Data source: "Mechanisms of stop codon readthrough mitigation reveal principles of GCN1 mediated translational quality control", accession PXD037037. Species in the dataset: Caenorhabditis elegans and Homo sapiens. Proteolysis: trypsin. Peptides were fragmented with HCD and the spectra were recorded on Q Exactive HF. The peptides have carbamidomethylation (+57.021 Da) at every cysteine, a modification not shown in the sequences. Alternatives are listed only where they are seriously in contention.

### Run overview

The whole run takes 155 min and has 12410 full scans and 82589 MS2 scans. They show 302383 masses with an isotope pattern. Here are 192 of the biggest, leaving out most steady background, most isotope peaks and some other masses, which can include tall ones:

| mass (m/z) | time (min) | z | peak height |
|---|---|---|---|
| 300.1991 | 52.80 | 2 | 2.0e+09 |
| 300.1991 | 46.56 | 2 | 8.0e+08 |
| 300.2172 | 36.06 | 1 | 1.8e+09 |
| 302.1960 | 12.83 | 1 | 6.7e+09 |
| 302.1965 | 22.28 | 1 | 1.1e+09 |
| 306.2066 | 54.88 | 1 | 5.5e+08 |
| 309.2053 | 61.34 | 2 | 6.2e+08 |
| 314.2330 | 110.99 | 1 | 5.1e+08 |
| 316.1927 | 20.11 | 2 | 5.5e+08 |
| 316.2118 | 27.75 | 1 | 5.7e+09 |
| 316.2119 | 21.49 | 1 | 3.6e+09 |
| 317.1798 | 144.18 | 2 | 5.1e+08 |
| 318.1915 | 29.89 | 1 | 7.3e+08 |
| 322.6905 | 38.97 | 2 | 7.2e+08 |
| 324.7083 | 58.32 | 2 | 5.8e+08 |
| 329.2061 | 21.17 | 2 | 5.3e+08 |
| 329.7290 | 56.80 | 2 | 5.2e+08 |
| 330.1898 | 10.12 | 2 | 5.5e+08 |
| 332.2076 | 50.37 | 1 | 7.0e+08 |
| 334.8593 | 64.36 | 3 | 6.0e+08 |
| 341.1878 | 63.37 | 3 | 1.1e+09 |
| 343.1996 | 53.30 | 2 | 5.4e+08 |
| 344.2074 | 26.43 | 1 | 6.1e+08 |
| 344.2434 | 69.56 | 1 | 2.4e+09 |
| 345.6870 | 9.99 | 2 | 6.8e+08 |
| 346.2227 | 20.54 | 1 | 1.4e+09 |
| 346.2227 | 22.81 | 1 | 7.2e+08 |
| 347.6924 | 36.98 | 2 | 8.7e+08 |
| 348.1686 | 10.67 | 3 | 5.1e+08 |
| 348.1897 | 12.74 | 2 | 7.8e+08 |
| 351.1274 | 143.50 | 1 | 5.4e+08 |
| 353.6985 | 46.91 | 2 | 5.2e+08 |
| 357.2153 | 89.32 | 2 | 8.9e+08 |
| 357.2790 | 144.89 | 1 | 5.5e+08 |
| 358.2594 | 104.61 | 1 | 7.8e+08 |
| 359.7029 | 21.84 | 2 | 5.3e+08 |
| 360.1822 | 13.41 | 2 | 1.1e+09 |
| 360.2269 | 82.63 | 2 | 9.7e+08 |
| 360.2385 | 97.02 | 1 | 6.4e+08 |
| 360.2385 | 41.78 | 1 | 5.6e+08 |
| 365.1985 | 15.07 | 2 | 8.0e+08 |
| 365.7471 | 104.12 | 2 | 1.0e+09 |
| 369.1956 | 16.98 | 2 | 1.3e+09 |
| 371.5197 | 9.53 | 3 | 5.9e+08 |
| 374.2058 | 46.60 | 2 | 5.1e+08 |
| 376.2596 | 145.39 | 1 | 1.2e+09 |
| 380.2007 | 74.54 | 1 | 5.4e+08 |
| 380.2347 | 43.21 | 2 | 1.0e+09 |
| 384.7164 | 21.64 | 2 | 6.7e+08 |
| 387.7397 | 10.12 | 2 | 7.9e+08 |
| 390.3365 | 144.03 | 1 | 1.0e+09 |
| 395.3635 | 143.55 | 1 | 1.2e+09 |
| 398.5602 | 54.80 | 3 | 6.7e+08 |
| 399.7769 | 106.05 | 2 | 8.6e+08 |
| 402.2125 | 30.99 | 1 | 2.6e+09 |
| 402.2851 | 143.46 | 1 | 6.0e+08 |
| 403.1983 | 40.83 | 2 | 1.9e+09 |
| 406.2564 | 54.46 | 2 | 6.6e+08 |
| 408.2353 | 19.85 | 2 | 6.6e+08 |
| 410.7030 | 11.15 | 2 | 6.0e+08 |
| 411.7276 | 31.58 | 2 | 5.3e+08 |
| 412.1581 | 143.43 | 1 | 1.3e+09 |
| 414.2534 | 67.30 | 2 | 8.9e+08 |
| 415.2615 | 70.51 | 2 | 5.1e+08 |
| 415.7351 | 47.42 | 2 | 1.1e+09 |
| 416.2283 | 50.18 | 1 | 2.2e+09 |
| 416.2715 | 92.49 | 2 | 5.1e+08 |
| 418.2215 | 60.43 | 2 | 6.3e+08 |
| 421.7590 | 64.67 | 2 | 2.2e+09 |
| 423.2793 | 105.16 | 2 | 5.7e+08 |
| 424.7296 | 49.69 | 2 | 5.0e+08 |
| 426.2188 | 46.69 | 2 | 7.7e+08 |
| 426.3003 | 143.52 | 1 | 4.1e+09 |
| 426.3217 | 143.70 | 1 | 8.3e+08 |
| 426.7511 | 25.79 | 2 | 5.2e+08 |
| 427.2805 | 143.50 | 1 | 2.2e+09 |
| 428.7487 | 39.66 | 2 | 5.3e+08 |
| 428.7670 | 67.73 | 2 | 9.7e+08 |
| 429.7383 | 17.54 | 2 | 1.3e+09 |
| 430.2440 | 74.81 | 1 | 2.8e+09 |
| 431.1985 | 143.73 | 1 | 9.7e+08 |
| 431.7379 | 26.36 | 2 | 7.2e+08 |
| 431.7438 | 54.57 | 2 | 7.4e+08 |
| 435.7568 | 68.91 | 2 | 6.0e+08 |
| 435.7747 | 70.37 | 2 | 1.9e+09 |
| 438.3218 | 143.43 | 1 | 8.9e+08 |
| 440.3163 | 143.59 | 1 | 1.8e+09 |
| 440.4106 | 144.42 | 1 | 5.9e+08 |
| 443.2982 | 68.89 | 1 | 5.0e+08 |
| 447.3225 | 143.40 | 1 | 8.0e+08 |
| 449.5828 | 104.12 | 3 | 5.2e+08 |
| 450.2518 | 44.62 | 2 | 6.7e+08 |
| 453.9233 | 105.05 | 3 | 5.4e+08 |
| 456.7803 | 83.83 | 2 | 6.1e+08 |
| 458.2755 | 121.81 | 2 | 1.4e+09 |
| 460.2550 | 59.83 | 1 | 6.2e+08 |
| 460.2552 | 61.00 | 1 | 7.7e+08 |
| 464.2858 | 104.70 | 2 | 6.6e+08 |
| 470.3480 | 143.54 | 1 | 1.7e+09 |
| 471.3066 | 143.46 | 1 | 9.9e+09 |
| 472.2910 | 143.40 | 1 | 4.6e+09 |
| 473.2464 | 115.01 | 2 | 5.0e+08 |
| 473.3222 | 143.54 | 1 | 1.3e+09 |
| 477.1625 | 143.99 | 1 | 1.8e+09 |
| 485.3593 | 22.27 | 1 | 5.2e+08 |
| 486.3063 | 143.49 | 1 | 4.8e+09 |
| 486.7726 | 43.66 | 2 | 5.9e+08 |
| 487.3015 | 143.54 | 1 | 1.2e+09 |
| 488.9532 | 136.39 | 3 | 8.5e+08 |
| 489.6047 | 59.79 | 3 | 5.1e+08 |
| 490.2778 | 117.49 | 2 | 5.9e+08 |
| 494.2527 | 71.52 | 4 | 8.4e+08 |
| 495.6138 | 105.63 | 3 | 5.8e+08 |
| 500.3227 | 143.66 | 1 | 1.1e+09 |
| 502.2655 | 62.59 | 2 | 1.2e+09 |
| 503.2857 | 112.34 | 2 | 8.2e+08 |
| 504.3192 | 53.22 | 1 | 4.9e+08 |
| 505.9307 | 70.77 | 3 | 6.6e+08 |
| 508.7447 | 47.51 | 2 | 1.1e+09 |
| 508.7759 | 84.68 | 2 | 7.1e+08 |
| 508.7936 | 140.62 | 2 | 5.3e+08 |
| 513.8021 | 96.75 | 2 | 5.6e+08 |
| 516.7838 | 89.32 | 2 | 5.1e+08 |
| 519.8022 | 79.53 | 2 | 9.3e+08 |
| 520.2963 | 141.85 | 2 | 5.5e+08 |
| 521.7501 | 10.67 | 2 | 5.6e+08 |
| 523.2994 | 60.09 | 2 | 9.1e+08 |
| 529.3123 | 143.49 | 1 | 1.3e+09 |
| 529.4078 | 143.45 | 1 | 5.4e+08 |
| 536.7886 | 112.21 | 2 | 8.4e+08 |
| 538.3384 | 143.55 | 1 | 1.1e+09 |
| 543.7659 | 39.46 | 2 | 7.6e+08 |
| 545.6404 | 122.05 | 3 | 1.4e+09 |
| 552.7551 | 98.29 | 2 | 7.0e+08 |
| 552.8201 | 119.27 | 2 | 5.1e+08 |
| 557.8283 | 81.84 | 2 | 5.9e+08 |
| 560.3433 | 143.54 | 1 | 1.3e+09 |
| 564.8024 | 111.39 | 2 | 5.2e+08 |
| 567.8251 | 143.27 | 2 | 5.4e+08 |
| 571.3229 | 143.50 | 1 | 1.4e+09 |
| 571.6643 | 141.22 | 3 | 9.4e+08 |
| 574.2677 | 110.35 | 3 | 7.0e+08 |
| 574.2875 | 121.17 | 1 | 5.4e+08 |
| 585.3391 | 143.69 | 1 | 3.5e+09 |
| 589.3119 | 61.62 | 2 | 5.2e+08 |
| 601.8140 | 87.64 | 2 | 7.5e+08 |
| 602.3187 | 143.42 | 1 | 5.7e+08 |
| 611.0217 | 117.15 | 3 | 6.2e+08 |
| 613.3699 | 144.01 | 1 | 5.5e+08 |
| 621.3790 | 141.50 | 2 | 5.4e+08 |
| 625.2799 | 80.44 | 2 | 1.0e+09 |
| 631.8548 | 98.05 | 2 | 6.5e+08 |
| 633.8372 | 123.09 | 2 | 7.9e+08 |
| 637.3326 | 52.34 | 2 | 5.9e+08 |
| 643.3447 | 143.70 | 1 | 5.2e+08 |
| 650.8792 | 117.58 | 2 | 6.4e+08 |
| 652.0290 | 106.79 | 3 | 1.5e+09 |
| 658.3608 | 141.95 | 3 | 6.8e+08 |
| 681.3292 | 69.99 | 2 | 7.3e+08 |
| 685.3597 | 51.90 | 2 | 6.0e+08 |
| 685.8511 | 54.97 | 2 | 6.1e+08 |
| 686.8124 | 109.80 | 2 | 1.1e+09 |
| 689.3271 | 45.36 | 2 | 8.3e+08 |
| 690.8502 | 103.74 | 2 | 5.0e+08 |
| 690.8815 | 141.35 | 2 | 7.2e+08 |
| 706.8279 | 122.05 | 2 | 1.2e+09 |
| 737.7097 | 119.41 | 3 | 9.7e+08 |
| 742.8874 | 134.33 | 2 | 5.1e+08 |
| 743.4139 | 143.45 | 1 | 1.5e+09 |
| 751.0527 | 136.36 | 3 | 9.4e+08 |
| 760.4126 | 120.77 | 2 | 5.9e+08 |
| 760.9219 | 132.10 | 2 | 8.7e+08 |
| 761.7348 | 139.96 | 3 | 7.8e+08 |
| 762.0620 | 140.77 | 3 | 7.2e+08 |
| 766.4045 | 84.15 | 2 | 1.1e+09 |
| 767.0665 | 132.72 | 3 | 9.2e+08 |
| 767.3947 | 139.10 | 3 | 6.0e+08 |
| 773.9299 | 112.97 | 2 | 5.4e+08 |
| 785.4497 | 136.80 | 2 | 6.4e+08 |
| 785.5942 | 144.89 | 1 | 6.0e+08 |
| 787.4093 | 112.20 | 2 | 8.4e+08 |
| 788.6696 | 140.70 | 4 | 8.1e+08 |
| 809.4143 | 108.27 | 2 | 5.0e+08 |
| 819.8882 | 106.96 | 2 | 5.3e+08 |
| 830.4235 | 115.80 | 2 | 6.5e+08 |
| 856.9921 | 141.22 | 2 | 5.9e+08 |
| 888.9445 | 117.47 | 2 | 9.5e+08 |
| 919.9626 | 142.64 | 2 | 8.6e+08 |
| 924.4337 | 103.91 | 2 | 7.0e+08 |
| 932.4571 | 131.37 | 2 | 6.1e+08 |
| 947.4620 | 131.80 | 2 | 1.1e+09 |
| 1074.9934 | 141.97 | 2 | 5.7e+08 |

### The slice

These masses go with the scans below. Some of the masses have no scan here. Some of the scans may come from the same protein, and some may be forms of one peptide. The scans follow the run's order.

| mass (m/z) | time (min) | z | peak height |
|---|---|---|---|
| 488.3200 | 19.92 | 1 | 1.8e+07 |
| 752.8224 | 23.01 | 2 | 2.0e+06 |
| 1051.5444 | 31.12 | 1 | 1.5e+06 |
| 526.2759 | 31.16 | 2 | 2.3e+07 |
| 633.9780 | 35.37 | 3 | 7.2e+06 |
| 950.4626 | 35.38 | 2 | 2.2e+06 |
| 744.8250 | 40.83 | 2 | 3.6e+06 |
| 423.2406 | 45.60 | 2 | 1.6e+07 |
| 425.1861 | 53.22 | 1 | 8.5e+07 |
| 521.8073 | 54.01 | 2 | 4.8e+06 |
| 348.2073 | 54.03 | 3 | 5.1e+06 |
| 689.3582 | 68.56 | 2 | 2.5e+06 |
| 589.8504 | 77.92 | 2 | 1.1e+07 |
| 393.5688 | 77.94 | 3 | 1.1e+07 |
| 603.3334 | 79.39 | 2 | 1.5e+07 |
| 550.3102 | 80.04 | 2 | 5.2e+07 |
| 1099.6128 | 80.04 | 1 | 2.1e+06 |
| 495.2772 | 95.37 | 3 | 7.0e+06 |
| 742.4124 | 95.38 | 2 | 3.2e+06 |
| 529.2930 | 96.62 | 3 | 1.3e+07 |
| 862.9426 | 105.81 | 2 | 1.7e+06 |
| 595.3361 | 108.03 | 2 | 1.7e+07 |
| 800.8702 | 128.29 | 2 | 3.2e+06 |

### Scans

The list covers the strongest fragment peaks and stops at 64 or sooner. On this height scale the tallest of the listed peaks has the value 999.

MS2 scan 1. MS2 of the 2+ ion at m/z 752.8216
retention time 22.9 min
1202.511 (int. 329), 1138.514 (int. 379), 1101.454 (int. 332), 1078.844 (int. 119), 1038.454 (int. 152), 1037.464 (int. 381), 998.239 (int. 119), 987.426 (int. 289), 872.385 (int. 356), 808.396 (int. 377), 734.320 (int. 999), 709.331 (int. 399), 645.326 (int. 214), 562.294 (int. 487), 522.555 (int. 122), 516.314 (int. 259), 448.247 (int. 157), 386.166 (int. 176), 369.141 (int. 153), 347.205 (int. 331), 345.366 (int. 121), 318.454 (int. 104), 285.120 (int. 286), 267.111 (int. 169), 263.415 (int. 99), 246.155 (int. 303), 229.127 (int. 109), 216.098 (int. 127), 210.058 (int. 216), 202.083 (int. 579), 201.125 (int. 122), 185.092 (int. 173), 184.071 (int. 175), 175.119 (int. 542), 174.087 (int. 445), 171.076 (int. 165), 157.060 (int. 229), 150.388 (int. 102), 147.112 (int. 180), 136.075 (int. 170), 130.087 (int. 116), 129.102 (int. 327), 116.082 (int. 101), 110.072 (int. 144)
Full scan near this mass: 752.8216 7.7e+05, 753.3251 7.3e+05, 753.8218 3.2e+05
Assigned peaks: 175.119 [y1 +R]; 246.155 [y2 +A]; 347.205 [y3 +T]; 448.247 [y4 +T]; 562.294 [y5 +N]; 709.331 [y6 +M[+15.9949]]; 872.385 [y7 +Y]; 987.426 [y8 +D]; 1101.454 [y9 +N]; 1202.511 [y10 +T]; 202.083 [b2 +NS]; 229.127 [y2-17]; 808.396 [y7-64]; 1037.464 [y9-64]; 1138.514 [y10-64]; 184.071 [b2-18]; 285.120 [b3-18]; 386.166 [b4-18]; 174.087 [a2]; 216.098 [internal TN]; 136.075 [imm Y]
Proposed peptides:
1) NSTTNDYM[+15.9949]NTTAR (99%)
Protein: Probable V-type proton ATPase subunit H 2 (vha-15, Q22494)

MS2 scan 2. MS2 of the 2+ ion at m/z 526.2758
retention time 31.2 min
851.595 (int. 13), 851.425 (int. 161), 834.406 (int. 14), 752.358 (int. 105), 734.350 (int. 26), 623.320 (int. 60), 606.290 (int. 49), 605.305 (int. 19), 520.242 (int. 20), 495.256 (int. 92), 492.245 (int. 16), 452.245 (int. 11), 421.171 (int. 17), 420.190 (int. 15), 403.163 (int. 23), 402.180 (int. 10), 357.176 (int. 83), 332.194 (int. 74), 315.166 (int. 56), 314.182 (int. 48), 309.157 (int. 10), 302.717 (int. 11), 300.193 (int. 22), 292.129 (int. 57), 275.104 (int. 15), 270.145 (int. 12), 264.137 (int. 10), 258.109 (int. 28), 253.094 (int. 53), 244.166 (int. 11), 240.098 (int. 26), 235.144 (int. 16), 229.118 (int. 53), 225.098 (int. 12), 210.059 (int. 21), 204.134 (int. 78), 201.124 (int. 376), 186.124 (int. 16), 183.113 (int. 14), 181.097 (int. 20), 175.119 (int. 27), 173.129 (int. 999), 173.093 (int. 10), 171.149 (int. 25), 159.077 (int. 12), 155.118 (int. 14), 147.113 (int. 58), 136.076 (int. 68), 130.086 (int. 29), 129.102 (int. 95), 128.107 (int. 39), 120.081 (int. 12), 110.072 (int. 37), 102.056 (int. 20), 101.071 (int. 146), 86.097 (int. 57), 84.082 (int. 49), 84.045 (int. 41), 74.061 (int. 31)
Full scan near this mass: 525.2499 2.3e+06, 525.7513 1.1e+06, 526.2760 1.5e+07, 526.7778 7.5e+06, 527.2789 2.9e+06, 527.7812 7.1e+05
Assigned peaks: 147.113 [y1 +K]; 204.134 [y2 +G]; 332.194 [y3 +Q]; 495.256 [y4 +Y]; 623.320 [y5 +Q]; 752.358 [y6 +E]; 851.425 [y7 +V]; 201.124 [b2 +TV]; 300.193 [b3 +V]; 129.102 [y1-18]; 130.086 [y1-17]; 186.124 [y2-18]; 314.182 [y3-18]; 315.166 [y3-17]; 606.290 [y5-17]; 734.350 [y6-18]; 834.406 [y7-17]; 183.113 [b2-18]; 74.061 [a1]; 173.129 [a2]; 229.118 [internal VE]; 240.098 [internal EQ-18]; 258.109 [internal EQ]; 264.137 [internal QY-28]; 292.129 [internal QY]; 357.176 [internal VEQ]; 403.163 [internal EQY-18]; 420.190 [internal QYQ]; 421.171 [internal EQY]; 520.242 [internal VEQY]; 84.045 [imm E-18]; 84.082 [imm K-17]; 101.071 [imm Q]; 102.056 [imm E]; 136.076 [imm Y]
Proposed peptides:
1) TVVEQYQGK (99%)
Protein: Probable V-type proton ATPase subunit H 2 (vha-15, Q22494)

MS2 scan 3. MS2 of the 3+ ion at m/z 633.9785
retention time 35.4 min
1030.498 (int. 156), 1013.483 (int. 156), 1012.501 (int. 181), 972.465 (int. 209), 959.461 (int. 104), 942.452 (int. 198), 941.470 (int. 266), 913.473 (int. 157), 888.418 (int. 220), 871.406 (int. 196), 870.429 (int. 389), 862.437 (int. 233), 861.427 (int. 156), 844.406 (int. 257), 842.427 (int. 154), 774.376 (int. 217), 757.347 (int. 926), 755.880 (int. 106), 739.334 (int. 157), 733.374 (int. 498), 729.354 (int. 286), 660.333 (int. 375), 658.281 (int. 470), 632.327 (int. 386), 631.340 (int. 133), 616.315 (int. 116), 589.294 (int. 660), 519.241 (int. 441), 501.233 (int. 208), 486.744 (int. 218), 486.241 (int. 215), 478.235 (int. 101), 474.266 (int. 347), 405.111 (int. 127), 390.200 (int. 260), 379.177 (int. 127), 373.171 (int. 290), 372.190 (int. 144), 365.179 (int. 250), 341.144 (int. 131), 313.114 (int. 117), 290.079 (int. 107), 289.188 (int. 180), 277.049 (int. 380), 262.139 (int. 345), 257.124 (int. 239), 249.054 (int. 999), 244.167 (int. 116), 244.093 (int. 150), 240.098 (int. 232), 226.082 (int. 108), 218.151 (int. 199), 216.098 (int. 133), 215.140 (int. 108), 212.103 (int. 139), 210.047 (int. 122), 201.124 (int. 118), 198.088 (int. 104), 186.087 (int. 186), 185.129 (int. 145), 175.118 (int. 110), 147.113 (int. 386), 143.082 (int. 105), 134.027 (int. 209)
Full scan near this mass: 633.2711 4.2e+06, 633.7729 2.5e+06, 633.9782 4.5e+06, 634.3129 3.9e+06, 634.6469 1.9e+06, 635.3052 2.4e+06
Assigned peaks: 147.113 [y1 +K]; 218.151 [y2 +A]; 289.188 [y3 +A]; 474.266 [y5 +GQ]; 589.294 [y6 +N[+0.9840]]; 660.333 [y7 +A]; 774.376 [y8 +N]; 888.418 [y9 +N]; 959.461 [y10 +A]; 1030.498 [y11 +A]; 658.281 [b5]; 757.347 [b6 +V]; 379.177 [b6^2]; 870.429 [b7 +L]; 941.470 [b8 +A]; 1012.501 [b9 +A]; 201.124 [y2-17]; 739.334 [b6-18]; 729.354 [a6]; 913.473 [a8]; 244.093 [internal AN[+0.9840]G]; 257.124 [internal AAN]
Proposed peptides:
1) EERDQVLAANNAN[+0.9840]GQAAK (98%)
Protein: Probable V-type proton ATPase subunit H 2 (vha-15, Q22494)

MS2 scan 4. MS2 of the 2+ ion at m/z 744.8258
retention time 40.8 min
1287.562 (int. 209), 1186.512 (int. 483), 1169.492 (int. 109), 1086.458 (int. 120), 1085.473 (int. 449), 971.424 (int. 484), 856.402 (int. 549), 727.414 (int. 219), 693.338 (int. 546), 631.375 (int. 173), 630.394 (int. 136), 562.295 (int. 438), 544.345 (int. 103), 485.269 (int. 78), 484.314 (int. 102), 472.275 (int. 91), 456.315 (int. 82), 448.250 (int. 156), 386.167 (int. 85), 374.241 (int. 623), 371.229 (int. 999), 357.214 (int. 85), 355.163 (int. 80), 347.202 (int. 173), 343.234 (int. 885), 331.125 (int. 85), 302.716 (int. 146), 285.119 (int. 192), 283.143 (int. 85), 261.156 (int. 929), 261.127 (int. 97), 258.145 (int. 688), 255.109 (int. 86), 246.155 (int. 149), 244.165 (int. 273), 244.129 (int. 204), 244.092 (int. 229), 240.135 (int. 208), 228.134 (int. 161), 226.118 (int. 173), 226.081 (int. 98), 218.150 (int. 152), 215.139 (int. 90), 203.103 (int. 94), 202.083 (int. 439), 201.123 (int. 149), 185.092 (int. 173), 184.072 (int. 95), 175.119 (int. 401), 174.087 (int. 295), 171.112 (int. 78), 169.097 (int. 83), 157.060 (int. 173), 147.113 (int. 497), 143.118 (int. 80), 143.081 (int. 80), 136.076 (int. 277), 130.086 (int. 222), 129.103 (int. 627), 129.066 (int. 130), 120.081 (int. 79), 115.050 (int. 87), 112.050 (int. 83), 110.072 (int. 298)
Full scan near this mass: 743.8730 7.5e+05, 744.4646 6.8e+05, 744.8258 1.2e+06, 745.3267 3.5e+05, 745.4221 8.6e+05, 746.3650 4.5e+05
Compared with scan 1, this peptide measures about 15.99 Da lighter. Shared peaks include scan 1's b2, y1, y2, y3, y4 and y5. Shifted by that mass: scan 1's y6 to 693.338, y7 to 856.402, y8 to 971.424, y9 to 1085.473, y10 to 1186.512.
Assigned peaks: 175.119 [y1 +R]; 246.155 [y2 +A]; 347.202 [y3 +T]; 448.250 [y4 +T]; 562.295 [y5 +N]; 693.338 [y6 +M]; 856.402 [y7 +Y]; 971.424 [y8 +D]; 1085.473 [y9 +N]; 1186.512 [y10 +T]; 1287.562 [y11 +T]; 202.083 [b2 +NS]; 1169.492 [y10-17]; 184.072 [b2-18]; 285.119 [b3-18]; 386.167 [b4-18]; 174.087 [a2]; 331.125 [internal TND]; 136.076 [imm Y]
Proposed peptides:
1) NSTTNDYMNTTAR (99%)
Protein: Probable V-type proton ATPase subunit H 2 (vha-15, Q22494)

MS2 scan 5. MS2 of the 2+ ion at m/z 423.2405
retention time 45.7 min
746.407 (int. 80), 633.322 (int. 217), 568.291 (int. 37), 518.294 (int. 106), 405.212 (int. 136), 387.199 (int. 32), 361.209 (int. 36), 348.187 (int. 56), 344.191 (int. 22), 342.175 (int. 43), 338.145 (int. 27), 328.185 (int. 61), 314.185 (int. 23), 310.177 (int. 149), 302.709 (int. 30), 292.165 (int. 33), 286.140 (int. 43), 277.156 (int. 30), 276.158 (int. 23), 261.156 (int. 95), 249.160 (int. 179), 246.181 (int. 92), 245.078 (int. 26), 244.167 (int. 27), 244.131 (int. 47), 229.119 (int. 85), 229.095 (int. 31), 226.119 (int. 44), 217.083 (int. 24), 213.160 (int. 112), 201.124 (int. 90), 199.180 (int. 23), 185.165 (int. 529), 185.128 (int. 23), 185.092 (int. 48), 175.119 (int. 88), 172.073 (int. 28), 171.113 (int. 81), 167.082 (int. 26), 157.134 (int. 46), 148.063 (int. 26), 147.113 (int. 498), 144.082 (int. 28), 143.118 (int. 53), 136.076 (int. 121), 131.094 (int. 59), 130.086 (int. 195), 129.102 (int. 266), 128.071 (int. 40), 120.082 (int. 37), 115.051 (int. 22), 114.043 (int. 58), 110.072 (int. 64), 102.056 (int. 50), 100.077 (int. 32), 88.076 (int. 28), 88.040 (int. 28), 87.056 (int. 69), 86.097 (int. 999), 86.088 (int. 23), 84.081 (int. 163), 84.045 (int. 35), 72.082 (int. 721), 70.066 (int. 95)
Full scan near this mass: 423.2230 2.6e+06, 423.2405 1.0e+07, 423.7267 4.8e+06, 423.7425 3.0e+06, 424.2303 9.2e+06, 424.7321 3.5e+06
Assigned peaks: 147.113 [y1 +K]; 261.156 [y2 +N]; 348.187 [y3 +S]; 405.212 [y4 +G]; 518.294 [y5 +L]; 633.322 [y6 +D]; 746.407 [y7 +L]; 213.160 [b2 +VL]; 328.185 [b3 +D]; 129.102 [y1-18]; 130.086 [y1-17]; 244.131 [y2-17]; 387.199 [y4-18]; 310.177 [b3-18]; 185.165 [a2]; 143.118 [internal LG-28]; 171.113 [internal LG]; 201.124 [internal LD-28]; 229.119 [internal LD]; 286.140 [internal DLG]; 72.082 [imm V]; 84.081 [imm K-17]; 86.097 [imm L/I]; 87.056 [imm N]; 88.040 [imm D]
Proposed peptides:
1) VLDLGSNK (99%)
Protein: P-granule-associated novel protein 1 (pan-1, Q9U3A0)

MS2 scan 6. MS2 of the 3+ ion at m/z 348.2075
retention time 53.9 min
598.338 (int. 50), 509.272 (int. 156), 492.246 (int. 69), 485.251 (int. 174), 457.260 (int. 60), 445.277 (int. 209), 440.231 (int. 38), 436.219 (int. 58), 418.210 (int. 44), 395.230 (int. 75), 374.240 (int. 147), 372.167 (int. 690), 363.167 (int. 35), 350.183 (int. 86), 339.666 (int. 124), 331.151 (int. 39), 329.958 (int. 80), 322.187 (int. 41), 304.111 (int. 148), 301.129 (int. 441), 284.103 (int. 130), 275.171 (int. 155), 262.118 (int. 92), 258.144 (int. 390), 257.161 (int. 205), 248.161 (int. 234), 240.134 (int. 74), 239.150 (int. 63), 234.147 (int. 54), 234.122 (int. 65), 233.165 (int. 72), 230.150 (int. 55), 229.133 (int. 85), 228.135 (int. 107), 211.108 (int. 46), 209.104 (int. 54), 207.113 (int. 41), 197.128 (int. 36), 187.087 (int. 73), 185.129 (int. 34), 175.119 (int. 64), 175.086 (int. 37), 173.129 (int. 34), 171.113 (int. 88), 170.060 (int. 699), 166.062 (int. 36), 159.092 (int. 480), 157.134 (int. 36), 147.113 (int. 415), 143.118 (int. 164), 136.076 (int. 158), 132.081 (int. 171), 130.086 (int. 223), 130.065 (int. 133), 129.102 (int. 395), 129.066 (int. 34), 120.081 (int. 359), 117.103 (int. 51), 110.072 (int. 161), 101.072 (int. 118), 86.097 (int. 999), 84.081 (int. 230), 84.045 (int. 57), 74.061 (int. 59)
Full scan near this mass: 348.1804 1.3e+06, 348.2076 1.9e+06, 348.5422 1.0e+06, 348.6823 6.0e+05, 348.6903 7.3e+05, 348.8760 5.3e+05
Assigned peaks: 147.113 [y1 +K]; 74.061 [y1^2]; 275.171 [y2 +Q]; 374.240 [y3 +V]; 445.277 [y4 +A]; 301.129 [b2 +YH]; 372.167 [b3 +A]; 485.251 [b4 +L]; 598.338 [b5 +L]; 129.102 [y1-18]; 130.086 [y1-17]; 257.161 [y2-18]; 258.144 [y2-17]; 234.122 [b4-18^2]; 143.118 [internal AV-28]; 157.134 [internal AL-28]; 171.113 [internal AV]; 185.129 [internal AL]; 209.104 [internal HA]; 228.135 [internal VQ]; 322.187 [internal HAL]; 84.045 [imm Q-17]; 84.081 [imm K-17]; 86.097 [imm L/I]; 101.072 [imm Q]; 110.072 [imm H]; 136.076 [imm Y]
Proposed peptides:
1) YHALLAVQK (99%)
Protein: Probable V-type proton ATPase subunit H 2 (vha-15, Q22494)

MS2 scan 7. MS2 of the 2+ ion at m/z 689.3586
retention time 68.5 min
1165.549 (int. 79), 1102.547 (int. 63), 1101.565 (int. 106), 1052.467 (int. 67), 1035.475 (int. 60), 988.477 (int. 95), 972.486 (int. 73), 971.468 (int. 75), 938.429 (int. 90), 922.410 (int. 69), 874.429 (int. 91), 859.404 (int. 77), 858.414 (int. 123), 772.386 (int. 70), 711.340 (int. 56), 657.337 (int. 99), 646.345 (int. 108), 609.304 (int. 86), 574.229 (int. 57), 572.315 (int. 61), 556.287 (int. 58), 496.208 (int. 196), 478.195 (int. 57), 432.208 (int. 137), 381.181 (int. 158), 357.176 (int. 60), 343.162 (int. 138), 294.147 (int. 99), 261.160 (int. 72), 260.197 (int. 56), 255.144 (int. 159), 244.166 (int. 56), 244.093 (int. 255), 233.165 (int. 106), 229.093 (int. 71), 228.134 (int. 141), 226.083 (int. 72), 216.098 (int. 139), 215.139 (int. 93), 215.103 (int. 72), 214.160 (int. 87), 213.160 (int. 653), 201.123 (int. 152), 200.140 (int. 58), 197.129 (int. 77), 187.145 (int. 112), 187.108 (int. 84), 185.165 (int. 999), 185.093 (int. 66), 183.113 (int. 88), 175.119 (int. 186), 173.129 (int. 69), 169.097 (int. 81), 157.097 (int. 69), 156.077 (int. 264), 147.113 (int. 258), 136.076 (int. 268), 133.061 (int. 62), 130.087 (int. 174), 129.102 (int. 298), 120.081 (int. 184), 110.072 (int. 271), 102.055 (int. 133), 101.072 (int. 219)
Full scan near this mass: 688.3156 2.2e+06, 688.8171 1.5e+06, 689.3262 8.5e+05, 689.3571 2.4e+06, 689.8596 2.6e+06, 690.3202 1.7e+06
Assigned peaks: 147.113 [y1 +K]; 294.147 [y2 +M[+15.9949]]; 381.181 [y3 +S]; 496.208 [y4 +D]; 938.429 [y8]; 1052.467 [y9 +N]; 1165.549 [y10 +L]; 213.160 [b2 +LV]; 129.102 [y1-18]; 130.087 [y1-17]; 432.208 [y4-64]; 478.195 [y4-18]; 646.345 [y6-64]; 874.429 [y8-64]; 988.477 [y9-64]; 185.165 [a2]
Proposed peptides:
1) LVLNNNTIDSM[+15.9949]K (99%)
Protein: P-granule-associated novel protein 1 (pan-1, Q9U3A0)

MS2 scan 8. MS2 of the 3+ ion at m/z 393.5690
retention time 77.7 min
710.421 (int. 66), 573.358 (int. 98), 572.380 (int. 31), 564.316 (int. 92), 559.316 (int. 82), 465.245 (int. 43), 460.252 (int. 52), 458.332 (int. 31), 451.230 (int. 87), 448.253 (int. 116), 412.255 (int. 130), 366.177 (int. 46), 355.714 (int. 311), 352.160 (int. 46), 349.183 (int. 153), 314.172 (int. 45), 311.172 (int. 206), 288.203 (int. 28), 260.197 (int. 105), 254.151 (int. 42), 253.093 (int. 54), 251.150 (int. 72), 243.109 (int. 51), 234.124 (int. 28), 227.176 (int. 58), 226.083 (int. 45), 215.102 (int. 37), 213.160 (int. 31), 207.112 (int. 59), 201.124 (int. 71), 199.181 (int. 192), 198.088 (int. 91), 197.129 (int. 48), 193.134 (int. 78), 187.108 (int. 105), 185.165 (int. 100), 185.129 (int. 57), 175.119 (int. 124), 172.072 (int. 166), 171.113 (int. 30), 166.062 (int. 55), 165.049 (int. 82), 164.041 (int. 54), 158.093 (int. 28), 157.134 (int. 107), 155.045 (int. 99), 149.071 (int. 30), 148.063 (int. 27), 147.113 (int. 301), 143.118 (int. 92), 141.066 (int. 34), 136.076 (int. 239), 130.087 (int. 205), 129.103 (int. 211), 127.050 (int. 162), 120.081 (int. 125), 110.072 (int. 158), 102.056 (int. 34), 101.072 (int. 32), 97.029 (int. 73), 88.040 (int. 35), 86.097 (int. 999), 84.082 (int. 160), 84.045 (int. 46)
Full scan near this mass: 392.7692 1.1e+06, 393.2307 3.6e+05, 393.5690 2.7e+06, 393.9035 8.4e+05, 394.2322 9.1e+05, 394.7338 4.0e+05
Assigned peaks: 147.113 [y1 +K]; 260.197 [y2 +I]; 458.332 [y4 +VV]; 573.358 [y5 +D]; 710.421 [y6 +H]; 355.714 [y6^2]; 412.255 [y7^2 +I]; 172.072 [b2 +GN]; 243.109 [b3 +A]; 460.252 [b9^2]; 129.103 [y1-18]; 130.087 [y1-17]; 155.045 [b2-17]; 226.083 [b3-17]; 157.134 [internal AI-28]; 185.129 [internal AI]; 185.165 [internal VI-28]; 187.108 [internal DV-28]; 199.181 [internal II-28]; 213.160 [internal VI]; 215.102 [internal DV]; 227.176 [internal II]; 251.150 [internal IH]; 253.093 [internal HD]; 314.172 [internal DVV]; 352.160 [internal HDV]; 366.177 [internal IHD]; 451.230 [internal HDVV]; 465.245 [internal IHDV]; 84.082 [imm K-17]; 86.097 [imm L/I]; 88.040 [imm D]; 110.072 [imm H]
Proposed peptides:
1) GNAIIHDVVIK (99%)
Protein: Protein F37C4.5 (CELE_ZK1055.7, O76449)

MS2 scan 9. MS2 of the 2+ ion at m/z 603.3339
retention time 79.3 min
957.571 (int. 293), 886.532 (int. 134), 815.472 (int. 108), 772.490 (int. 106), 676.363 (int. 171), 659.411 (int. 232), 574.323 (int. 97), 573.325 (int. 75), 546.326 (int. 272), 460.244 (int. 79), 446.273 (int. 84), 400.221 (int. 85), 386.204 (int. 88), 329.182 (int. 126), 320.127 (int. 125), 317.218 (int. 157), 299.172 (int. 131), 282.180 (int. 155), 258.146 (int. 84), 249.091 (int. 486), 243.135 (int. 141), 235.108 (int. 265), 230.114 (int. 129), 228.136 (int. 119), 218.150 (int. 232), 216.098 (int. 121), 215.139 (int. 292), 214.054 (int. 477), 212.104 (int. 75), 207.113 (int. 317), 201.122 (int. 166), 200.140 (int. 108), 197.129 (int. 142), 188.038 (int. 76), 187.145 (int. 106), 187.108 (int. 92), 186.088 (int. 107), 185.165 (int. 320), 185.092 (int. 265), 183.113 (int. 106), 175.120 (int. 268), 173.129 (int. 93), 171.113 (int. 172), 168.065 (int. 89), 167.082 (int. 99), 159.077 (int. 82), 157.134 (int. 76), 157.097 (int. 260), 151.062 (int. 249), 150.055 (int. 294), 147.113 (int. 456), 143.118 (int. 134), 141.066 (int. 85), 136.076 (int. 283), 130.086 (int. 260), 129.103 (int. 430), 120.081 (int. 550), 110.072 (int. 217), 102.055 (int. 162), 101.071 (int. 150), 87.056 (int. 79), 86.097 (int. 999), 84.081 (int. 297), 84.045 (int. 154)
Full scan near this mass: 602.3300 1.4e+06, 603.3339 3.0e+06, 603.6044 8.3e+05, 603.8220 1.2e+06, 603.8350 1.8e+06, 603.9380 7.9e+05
Assigned peaks: 147.113 [y1 +K]; 218.150 [y2 +A]; 317.218 [y3 +V]; 546.326 [y5 +TQ]; 659.411 [y6 +I]; 772.490 [y7 +L]; 886.532 [y8 +N]; 957.571 [y9 +A]; 249.091 [b2 +TM[+15.9949]]; 320.127 [b3 +A]; 129.103 [y1-18]; 130.086 [y1-17]; 200.140 [y2-18]; 201.122 [y2-17]; 185.092 [b2-64]; 299.172 [internal ANL]; 329.182 [internal TQV]; 400.221 [internal TQVA]; 84.045 [imm Q-17]; 84.081 [imm K-17]; 86.097 [imm L/I]; 87.056 [imm N]; 101.071 [imm Q]
Proposed peptides:
1) TM[+15.9949]ANLITQVAK (99%)
Protein: Probable V-type proton ATPase subunit H 2 (vha-15, Q22494)

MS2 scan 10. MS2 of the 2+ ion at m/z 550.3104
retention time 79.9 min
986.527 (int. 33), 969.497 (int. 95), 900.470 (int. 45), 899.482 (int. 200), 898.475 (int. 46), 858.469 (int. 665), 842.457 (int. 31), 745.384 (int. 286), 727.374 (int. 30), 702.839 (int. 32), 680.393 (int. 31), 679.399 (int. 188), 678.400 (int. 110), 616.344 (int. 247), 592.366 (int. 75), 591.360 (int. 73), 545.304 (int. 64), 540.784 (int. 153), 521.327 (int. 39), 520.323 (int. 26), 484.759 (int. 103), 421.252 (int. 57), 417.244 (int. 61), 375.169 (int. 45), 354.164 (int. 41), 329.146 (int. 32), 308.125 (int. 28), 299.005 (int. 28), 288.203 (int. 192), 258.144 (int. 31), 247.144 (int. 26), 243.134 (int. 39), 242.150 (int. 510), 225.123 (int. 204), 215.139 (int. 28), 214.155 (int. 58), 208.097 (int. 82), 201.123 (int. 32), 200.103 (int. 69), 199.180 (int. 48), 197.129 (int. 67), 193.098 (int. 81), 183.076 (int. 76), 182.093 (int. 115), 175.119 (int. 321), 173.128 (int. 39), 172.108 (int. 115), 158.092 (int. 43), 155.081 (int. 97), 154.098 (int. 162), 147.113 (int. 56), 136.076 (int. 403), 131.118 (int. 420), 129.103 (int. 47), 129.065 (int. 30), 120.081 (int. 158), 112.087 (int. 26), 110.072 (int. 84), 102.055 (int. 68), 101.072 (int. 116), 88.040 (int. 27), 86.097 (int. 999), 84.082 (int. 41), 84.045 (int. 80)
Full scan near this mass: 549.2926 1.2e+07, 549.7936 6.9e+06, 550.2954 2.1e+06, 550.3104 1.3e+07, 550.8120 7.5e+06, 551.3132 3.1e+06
Assigned peaks: 175.119 [y1 +R]; 288.203 [y2 +L]; 417.244 [y3 +E]; 545.304 [y4 +Q]; 616.344 [y5 +A]; 745.384 [y6 +E]; 858.469 [y7 +L]; 986.527 [y8 +Q]; 242.150 [b2 +LQ]; 158.092 [y1-17]; 727.374 [y6-18]; 969.497 [y8-17]; 484.759 [y8-18^2]; 225.123 [b2-17]; 214.155 [a2]; 172.108 [internal AQ-28]; 200.103 [internal AQ]; 215.139 [internal LE-28]; 243.134 [internal LE]; 329.146 [internal EAQ]; 84.045 [imm E-18]; 86.097 [imm L/I]; 101.072 [imm Q]; 102.055 [imm E]; 112.087 [imm R-17]
Proposed peptides:
1) LQLEAQELR (99%)
Protein: Probable V-type proton ATPase subunit H 2 (vha-15, Q22494)

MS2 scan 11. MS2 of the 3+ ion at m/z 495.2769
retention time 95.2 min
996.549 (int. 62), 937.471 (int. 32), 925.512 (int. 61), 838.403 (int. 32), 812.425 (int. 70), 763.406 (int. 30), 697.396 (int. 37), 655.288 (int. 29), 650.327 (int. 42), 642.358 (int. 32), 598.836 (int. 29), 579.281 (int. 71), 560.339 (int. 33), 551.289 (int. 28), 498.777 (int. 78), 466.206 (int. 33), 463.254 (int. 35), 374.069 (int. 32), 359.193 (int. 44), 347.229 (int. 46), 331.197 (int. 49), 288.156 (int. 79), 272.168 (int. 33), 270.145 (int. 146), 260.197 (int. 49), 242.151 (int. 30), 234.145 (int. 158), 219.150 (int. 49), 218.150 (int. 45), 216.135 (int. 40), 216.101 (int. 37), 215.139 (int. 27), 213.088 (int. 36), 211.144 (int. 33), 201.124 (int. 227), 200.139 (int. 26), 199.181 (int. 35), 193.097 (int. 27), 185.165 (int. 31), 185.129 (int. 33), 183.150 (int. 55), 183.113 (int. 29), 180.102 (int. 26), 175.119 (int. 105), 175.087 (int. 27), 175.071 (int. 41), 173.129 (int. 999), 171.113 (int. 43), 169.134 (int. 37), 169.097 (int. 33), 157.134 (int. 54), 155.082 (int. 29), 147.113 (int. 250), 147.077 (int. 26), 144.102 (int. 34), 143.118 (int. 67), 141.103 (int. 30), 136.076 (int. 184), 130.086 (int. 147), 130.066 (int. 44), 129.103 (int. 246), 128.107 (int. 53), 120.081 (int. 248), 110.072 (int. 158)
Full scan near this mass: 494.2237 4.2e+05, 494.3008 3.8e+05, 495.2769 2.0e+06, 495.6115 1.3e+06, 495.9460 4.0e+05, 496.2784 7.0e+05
Assigned peaks: 147.113 [y1 +K]; 234.145 [y2 +S]; 347.229 [y3 +I]; 560.339 [y5 +NV]; 697.396 [y6 +H]; 812.425 [y7 +D]; 925.512 [y8 +L]; 463.254 [y8^2]; 996.549 [y9 +A]; 498.777 [y9^2]; 598.836 [y11^2 +SL]; 642.358 [y12^2 +S]; 201.124 [b2 +SL]; 288.156 [b3 +S]; 129.103 [y1-18]; 130.086 [y1-17]; 216.135 [y2-18]; 215.139 [y4-17^2]; 183.113 [b2-18]; 270.145 [b3-18]; 173.129 [a2]; 147.077 [internal SS-28]; 157.134 [internal LA-28]; 175.071 [internal SS]; 185.129 [internal LA]; 359.193 [internal SSLA]; 466.206 [internal DHNV]; 110.072 [imm H]
Proposed peptides:
1) SLSSLALDHNVISK (99%)
Protein: P-granule-associated novel protein 1 (pan-1, Q9U3A0)

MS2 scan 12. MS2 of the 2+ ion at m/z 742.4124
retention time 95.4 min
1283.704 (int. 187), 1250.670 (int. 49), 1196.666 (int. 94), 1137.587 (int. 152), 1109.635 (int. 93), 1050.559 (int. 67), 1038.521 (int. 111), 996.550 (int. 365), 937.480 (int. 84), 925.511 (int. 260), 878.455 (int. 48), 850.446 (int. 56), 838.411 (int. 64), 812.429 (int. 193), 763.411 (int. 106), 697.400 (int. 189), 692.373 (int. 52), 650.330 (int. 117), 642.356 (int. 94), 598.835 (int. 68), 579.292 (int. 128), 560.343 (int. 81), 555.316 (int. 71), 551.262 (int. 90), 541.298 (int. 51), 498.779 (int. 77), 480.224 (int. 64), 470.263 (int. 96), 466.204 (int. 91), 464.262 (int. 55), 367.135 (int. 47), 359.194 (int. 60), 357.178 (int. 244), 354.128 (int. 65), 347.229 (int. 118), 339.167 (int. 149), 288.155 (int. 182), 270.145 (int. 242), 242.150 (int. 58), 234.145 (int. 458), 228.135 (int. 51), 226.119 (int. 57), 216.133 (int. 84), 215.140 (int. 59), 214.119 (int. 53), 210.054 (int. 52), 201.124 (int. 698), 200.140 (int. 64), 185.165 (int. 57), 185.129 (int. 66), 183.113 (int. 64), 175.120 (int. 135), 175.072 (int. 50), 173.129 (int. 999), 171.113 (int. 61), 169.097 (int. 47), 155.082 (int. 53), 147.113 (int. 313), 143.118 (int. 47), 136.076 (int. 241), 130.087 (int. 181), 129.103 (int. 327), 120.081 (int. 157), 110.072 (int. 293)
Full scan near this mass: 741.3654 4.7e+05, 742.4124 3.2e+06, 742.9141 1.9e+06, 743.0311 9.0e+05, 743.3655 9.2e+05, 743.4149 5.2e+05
Same neutral mass as scan 11, at another charge and at about the same time. Recurring here: that scan's y5, y6, y7, y8, y9, y9^2, y11^2 and y12^2.
Assigned peaks: 147.113 [y1 +K]; 234.145 [y2 +S]; 347.229 [y3 +I]; 560.343 [y5 +NV]; 697.400 [y6 +H]; 812.429 [y7 +D]; 925.511 [y8 +L]; 996.550 [y9 +A]; 498.779 [y9^2]; 1109.635 [y10 +L]; 555.316 [y10^2]; 1196.666 [y11 +S]; 598.835 [y11^2]; 1283.704 [y12 +S]; 642.356 [y12^2]; 201.124 [b2 +SL]; 288.155 [b3 +S]; 1038.521 [b10]; 1137.587 [b11 +V]; 1250.670 [b12 +I]; 129.103 [y1-18]; 130.087 [y1-17]; 216.133 [y2-18]; 183.113 [b2-18]; 270.145 [b3-18]; 357.178 [b4-18]; 470.263 [b5-18]; 541.298 [b6-18]; 173.129 [a2]; 175.072 [internal SS]; 185.129 [internal LA]; 214.119 [internal NV]; 359.194 [internal SSLA]; 367.135 [internal DHN]; 464.262 [internal HNVI]; 466.204 [internal DHNV]; 480.224 [internal LDHN]; 110.072 [imm H]
Proposed peptides:
1) SLSSLALDHNVISK (99%)
Protein: P-granule-associated novel protein 1 (pan-1, Q9U3A0)

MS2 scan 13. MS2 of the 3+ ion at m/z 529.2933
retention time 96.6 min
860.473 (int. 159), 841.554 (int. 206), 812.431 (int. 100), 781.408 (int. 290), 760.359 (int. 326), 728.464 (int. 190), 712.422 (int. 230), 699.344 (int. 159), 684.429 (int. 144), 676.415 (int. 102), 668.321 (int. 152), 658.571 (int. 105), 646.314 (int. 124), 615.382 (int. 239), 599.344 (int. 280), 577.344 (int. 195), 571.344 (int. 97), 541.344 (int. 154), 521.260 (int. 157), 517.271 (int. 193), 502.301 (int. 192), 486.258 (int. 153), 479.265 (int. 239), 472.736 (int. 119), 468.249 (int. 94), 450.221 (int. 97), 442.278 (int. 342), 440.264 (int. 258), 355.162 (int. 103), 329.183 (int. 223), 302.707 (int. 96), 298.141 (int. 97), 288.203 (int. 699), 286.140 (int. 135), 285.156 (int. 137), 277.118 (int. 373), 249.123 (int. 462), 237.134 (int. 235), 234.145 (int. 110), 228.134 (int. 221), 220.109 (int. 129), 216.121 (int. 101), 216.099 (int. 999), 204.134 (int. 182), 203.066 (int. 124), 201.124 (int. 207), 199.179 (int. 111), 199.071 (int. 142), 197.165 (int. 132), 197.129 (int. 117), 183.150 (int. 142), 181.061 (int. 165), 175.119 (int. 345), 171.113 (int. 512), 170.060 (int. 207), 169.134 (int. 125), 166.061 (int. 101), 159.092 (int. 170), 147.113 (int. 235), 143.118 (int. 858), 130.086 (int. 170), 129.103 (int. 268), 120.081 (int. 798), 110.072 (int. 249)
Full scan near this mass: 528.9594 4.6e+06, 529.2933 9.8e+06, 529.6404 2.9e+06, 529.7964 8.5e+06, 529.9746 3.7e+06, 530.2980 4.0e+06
Assigned peaks: 175.119 [y1 +R]; 288.203 [y2 +I]; 517.271 [y4 +ND]; 646.314 [y5 +E]; 760.359 [y6 +N]; 486.258 [b4]; 599.344 [b5 +L]; 712.422 [b6 +L]; 468.249 [b4-18]; 571.344 [a5]; 684.429 [a6]
Proposed peptides:
1) KVEELLLNENDIR isolated at M+1 (99%)
Protein: P-granule-associated novel protein 1 (pan-1, Q9U3A0)

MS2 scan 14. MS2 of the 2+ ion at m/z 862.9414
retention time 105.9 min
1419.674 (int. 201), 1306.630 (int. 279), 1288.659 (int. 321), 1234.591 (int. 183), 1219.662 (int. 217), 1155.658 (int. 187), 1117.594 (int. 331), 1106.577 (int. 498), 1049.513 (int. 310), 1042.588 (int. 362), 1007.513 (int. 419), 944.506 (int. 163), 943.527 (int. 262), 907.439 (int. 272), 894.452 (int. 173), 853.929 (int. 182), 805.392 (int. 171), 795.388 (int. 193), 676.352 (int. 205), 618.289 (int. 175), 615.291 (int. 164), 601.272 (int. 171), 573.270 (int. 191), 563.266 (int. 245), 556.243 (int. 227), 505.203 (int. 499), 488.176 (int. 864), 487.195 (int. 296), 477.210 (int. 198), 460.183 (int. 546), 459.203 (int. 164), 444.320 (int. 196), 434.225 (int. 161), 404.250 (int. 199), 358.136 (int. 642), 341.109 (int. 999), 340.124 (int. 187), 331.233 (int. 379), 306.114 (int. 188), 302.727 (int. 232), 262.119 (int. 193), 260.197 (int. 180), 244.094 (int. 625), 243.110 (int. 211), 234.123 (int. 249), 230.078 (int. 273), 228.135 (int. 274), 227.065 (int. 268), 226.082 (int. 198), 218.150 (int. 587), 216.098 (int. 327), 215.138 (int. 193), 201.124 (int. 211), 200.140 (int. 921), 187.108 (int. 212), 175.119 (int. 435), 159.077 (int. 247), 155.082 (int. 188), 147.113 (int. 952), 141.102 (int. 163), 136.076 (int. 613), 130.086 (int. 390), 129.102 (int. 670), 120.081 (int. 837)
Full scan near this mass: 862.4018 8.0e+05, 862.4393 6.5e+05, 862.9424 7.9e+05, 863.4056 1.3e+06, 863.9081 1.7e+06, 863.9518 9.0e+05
Assigned peaks: 147.113 [y1 +K]; 218.150 [y2 +A]; 331.233 [y3 +I]; 444.320 [y4 +I]; 1007.513 [y9]; 1106.577 [y10 +V]; 1219.662 [y11 +I]; 244.094 [b2 +QD]; 358.136 [b3 +N]; 505.203 [b4 +F]; 618.289 [b5 +I]; 129.102 [y1-18]; 130.086 [y1-17]; 200.140 [y2-18]; 201.124 [y2-17]; 1042.588 [y10-64]; 226.082 [b2-18]; 227.065 [b2-17]; 340.124 [b3-18]; 341.109 [b3-17]; 487.195 [b4-18]; 488.176 [b4-17]; 601.272 [b5-17]; 216.098 [a2]; 477.210 [a4]; 853.929 [prec-17^2]; 230.078 [internal DN]; 234.123 [internal NF-28]; 243.110 [internal NQ]; 262.119 [internal NF]; 120.081 [imm F]
Proposed peptides:
1) QDNFIVNQM[+15.9949]SSIIAK isolated at M+1 (99%)
Protein: Probable V-type proton ATPase subunit H 2 (vha-15, Q22494)

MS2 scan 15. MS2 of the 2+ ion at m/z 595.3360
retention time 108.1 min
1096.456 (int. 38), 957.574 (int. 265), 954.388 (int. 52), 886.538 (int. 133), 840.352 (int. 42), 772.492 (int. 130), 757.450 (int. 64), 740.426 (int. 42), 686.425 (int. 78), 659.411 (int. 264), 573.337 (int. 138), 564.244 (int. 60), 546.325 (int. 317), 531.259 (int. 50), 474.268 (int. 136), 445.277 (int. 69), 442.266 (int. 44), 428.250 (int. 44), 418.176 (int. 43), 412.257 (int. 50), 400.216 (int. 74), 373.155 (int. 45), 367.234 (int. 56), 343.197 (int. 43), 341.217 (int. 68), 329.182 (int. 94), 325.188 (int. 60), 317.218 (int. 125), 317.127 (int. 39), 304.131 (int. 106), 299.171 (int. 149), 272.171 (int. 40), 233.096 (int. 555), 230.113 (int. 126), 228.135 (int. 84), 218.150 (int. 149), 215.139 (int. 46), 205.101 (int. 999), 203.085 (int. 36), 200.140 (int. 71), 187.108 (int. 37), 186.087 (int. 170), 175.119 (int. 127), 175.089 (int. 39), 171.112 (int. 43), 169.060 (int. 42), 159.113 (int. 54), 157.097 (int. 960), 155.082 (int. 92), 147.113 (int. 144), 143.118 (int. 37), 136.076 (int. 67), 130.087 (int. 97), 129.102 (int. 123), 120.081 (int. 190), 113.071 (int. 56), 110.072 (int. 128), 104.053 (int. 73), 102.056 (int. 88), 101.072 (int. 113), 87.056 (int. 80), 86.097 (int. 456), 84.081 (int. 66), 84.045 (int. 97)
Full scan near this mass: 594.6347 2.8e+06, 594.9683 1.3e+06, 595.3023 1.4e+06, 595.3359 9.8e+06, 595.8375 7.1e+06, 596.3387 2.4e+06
Relative to scan 9, the neutral mass is about 16.00 Da lighter. Shared peaks include scan 9's y1, y2, y3, y5, y6, y7, y8 and y9. Moved by the same mass: scan 9's b2 to 233.096, b3 to 304.131.
Assigned peaks: 147.113 [y1 +K]; 218.150 [y2 +A]; 317.218 [y3 +V]; 445.277 [y4 +Q]; 546.325 [y5 +T]; 659.411 [y6 +I]; 772.492 [y7 +L]; 886.538 [y8 +N]; 957.574 [y9 +A]; 233.096 [b2 +TM]; 304.131 [b3 +A]; 418.176 [b4 +N]; 531.259 [b5 +L]; 129.102 [y1-18]; 130.087 [y1-17]; 200.140 [y2-18]; 428.250 [y4-17]; 205.101 [a2]; 143.118 [internal VA-28]; 171.112 [internal VA]; 175.089 [internal MA-28]; 186.087 [internal AN]; 203.085 [internal MA]; 215.139 [internal IT]; 228.135 [internal NL]; 230.113 [internal TQ]; 299.171 [internal ANL]; 317.127 [internal MAN]; 325.188 [internal ITQ-18]; 329.182 [internal TQV]; 341.217 [internal NLI]; 343.197 [internal ITQ]; 412.257 [internal ANLI]; 442.266 [internal NLIT]; 84.045 [imm Q-17]; 84.081 [imm K-17]; 86.097 [imm L/I]; 87.056 [imm N]; 101.072 [imm Q]; 104.053 [imm M]
Proposed peptides:
1) TMANLITQVAK (99%)
Protein: Probable V-type proton ATPase subunit H 2 (vha-15, Q22494)

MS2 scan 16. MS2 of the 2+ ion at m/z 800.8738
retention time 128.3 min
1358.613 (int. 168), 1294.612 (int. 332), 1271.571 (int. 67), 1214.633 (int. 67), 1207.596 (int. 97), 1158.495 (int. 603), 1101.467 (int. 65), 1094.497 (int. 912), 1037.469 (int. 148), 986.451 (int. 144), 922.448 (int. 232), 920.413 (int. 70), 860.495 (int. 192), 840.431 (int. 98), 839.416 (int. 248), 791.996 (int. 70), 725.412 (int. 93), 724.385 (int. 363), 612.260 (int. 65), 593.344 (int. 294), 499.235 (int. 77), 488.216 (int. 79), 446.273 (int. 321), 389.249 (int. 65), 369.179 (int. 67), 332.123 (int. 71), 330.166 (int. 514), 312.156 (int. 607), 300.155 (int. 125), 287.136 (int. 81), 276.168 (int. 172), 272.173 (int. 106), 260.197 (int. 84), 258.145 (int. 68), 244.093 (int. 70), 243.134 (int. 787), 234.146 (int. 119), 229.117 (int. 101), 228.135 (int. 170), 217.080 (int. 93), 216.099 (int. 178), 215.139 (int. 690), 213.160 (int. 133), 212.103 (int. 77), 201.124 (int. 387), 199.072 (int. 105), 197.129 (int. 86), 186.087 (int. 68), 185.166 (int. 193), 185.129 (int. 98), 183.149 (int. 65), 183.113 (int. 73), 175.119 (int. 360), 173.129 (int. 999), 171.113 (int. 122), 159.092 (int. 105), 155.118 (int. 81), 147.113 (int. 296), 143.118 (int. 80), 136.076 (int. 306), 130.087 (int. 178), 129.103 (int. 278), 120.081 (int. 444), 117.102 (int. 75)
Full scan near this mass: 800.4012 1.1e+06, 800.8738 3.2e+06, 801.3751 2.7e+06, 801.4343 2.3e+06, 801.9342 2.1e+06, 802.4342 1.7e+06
Assigned peaks: 175.119 [y1 +R]; 276.168 [y2 +T]; 389.249 [y3 +L]; 446.273 [y4 +G]; 593.344 [y5 +F]; 724.385 [y6 +M]; 839.416 [y7 +D]; 986.451 [y8 +M[+15.9949]]; 1101.467 [y9 +D]; 1158.495 [y10 +G]; 1271.571 [y11 +I]; 1358.613 [y12 +S]; 243.134 [b2 +IE]; 330.166 [b3 +S]; 922.448 [y8-64]; 1037.469 [y9-64]; 1094.497 [y10-64]; 1294.612 [y12-64]; 312.156 [b3-18]; 215.139 [a2]; 143.118 [internal IG-28]; 171.113 [internal IG]; 173.129 [internal SI-28]; 183.113 [internal SI-18]; 201.124 [internal SI]; 258.145 [internal SIG]; 120.081 [imm F]
Proposed peptides:
1) IESIGDM[+15.9949]DMFGLTR (99%)
Protein: P-granule-associated novel protein 1 (pan-1, Q9U3A0)

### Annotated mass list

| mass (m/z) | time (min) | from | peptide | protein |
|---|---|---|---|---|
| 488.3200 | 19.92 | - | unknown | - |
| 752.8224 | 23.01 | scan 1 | NSTTNDYM[+15.9949]NTTAR | vha-15 |
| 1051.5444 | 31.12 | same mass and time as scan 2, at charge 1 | TVVEQYQGK | vha-15 |
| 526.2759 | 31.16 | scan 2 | TVVEQYQGK | vha-15 |
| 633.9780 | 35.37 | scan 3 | EERDQVLAANNAN[+0.9840]GQAAK | vha-15 |
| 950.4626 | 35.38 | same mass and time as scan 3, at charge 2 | EERDQVLAANNAN[+0.9840]GQAAK | vha-15 |
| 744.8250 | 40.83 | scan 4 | NSTTNDYMNTTAR | vha-15 |
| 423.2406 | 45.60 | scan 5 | VLDLGSNK | pan-1 |
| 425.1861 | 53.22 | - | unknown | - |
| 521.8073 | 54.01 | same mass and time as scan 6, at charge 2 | YHALLAVQK | vha-15 |
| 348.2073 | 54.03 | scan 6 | YHALLAVQK | vha-15 |
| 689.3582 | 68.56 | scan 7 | LVLNNNTIDSM[+15.9949]K | pan-1 |
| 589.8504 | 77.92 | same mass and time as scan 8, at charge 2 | GNAIIHDVVIK | Protein F37C4.5 (O76449) |
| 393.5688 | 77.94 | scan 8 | GNAIIHDVVIK | Protein F37C4.5 (O76449) |
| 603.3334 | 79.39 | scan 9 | TM[+15.9949]ANLITQVAK | vha-15 |
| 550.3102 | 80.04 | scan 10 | LQLEAQELR | vha-15 |
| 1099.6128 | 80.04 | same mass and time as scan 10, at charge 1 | LQLEAQELR | vha-15 |
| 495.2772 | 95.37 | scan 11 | SLSSLALDHNVISK | pan-1 |
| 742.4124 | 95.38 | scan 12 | SLSSLALDHNVISK | pan-1 |
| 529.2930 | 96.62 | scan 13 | KVEELLLNENDIR isolated at M+1 | pan-1 |
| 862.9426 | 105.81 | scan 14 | QDNFIVNQM[+15.9949]SSIIAK isolated at M+1 | vha-15 |
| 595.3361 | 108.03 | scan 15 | TMANLITQVAK | vha-15 |
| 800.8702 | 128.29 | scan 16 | IESIGDM[+15.9949]DMFGLTR | pan-1 |

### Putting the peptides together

- Scans 1, 2, 3, 4, 6, 9, 10, 14 and 15: 7 peptides of Probable V-type proton ATPase subunit H 2 (vha-15, Q22494). These scans cover residues 21-29, 62-90, 137-151, 178-190, 413-421 and 437-445 of its 470 residues.
- Scans 5, 7, 11, 12, 13 and 16: 5 peptides of P-granule-associated novel protein 1 (pan-1, Q9U3A0). These scans cover residues 176-188, 251-258, 273-284, 304-317 and 398-411 of its 594 residues.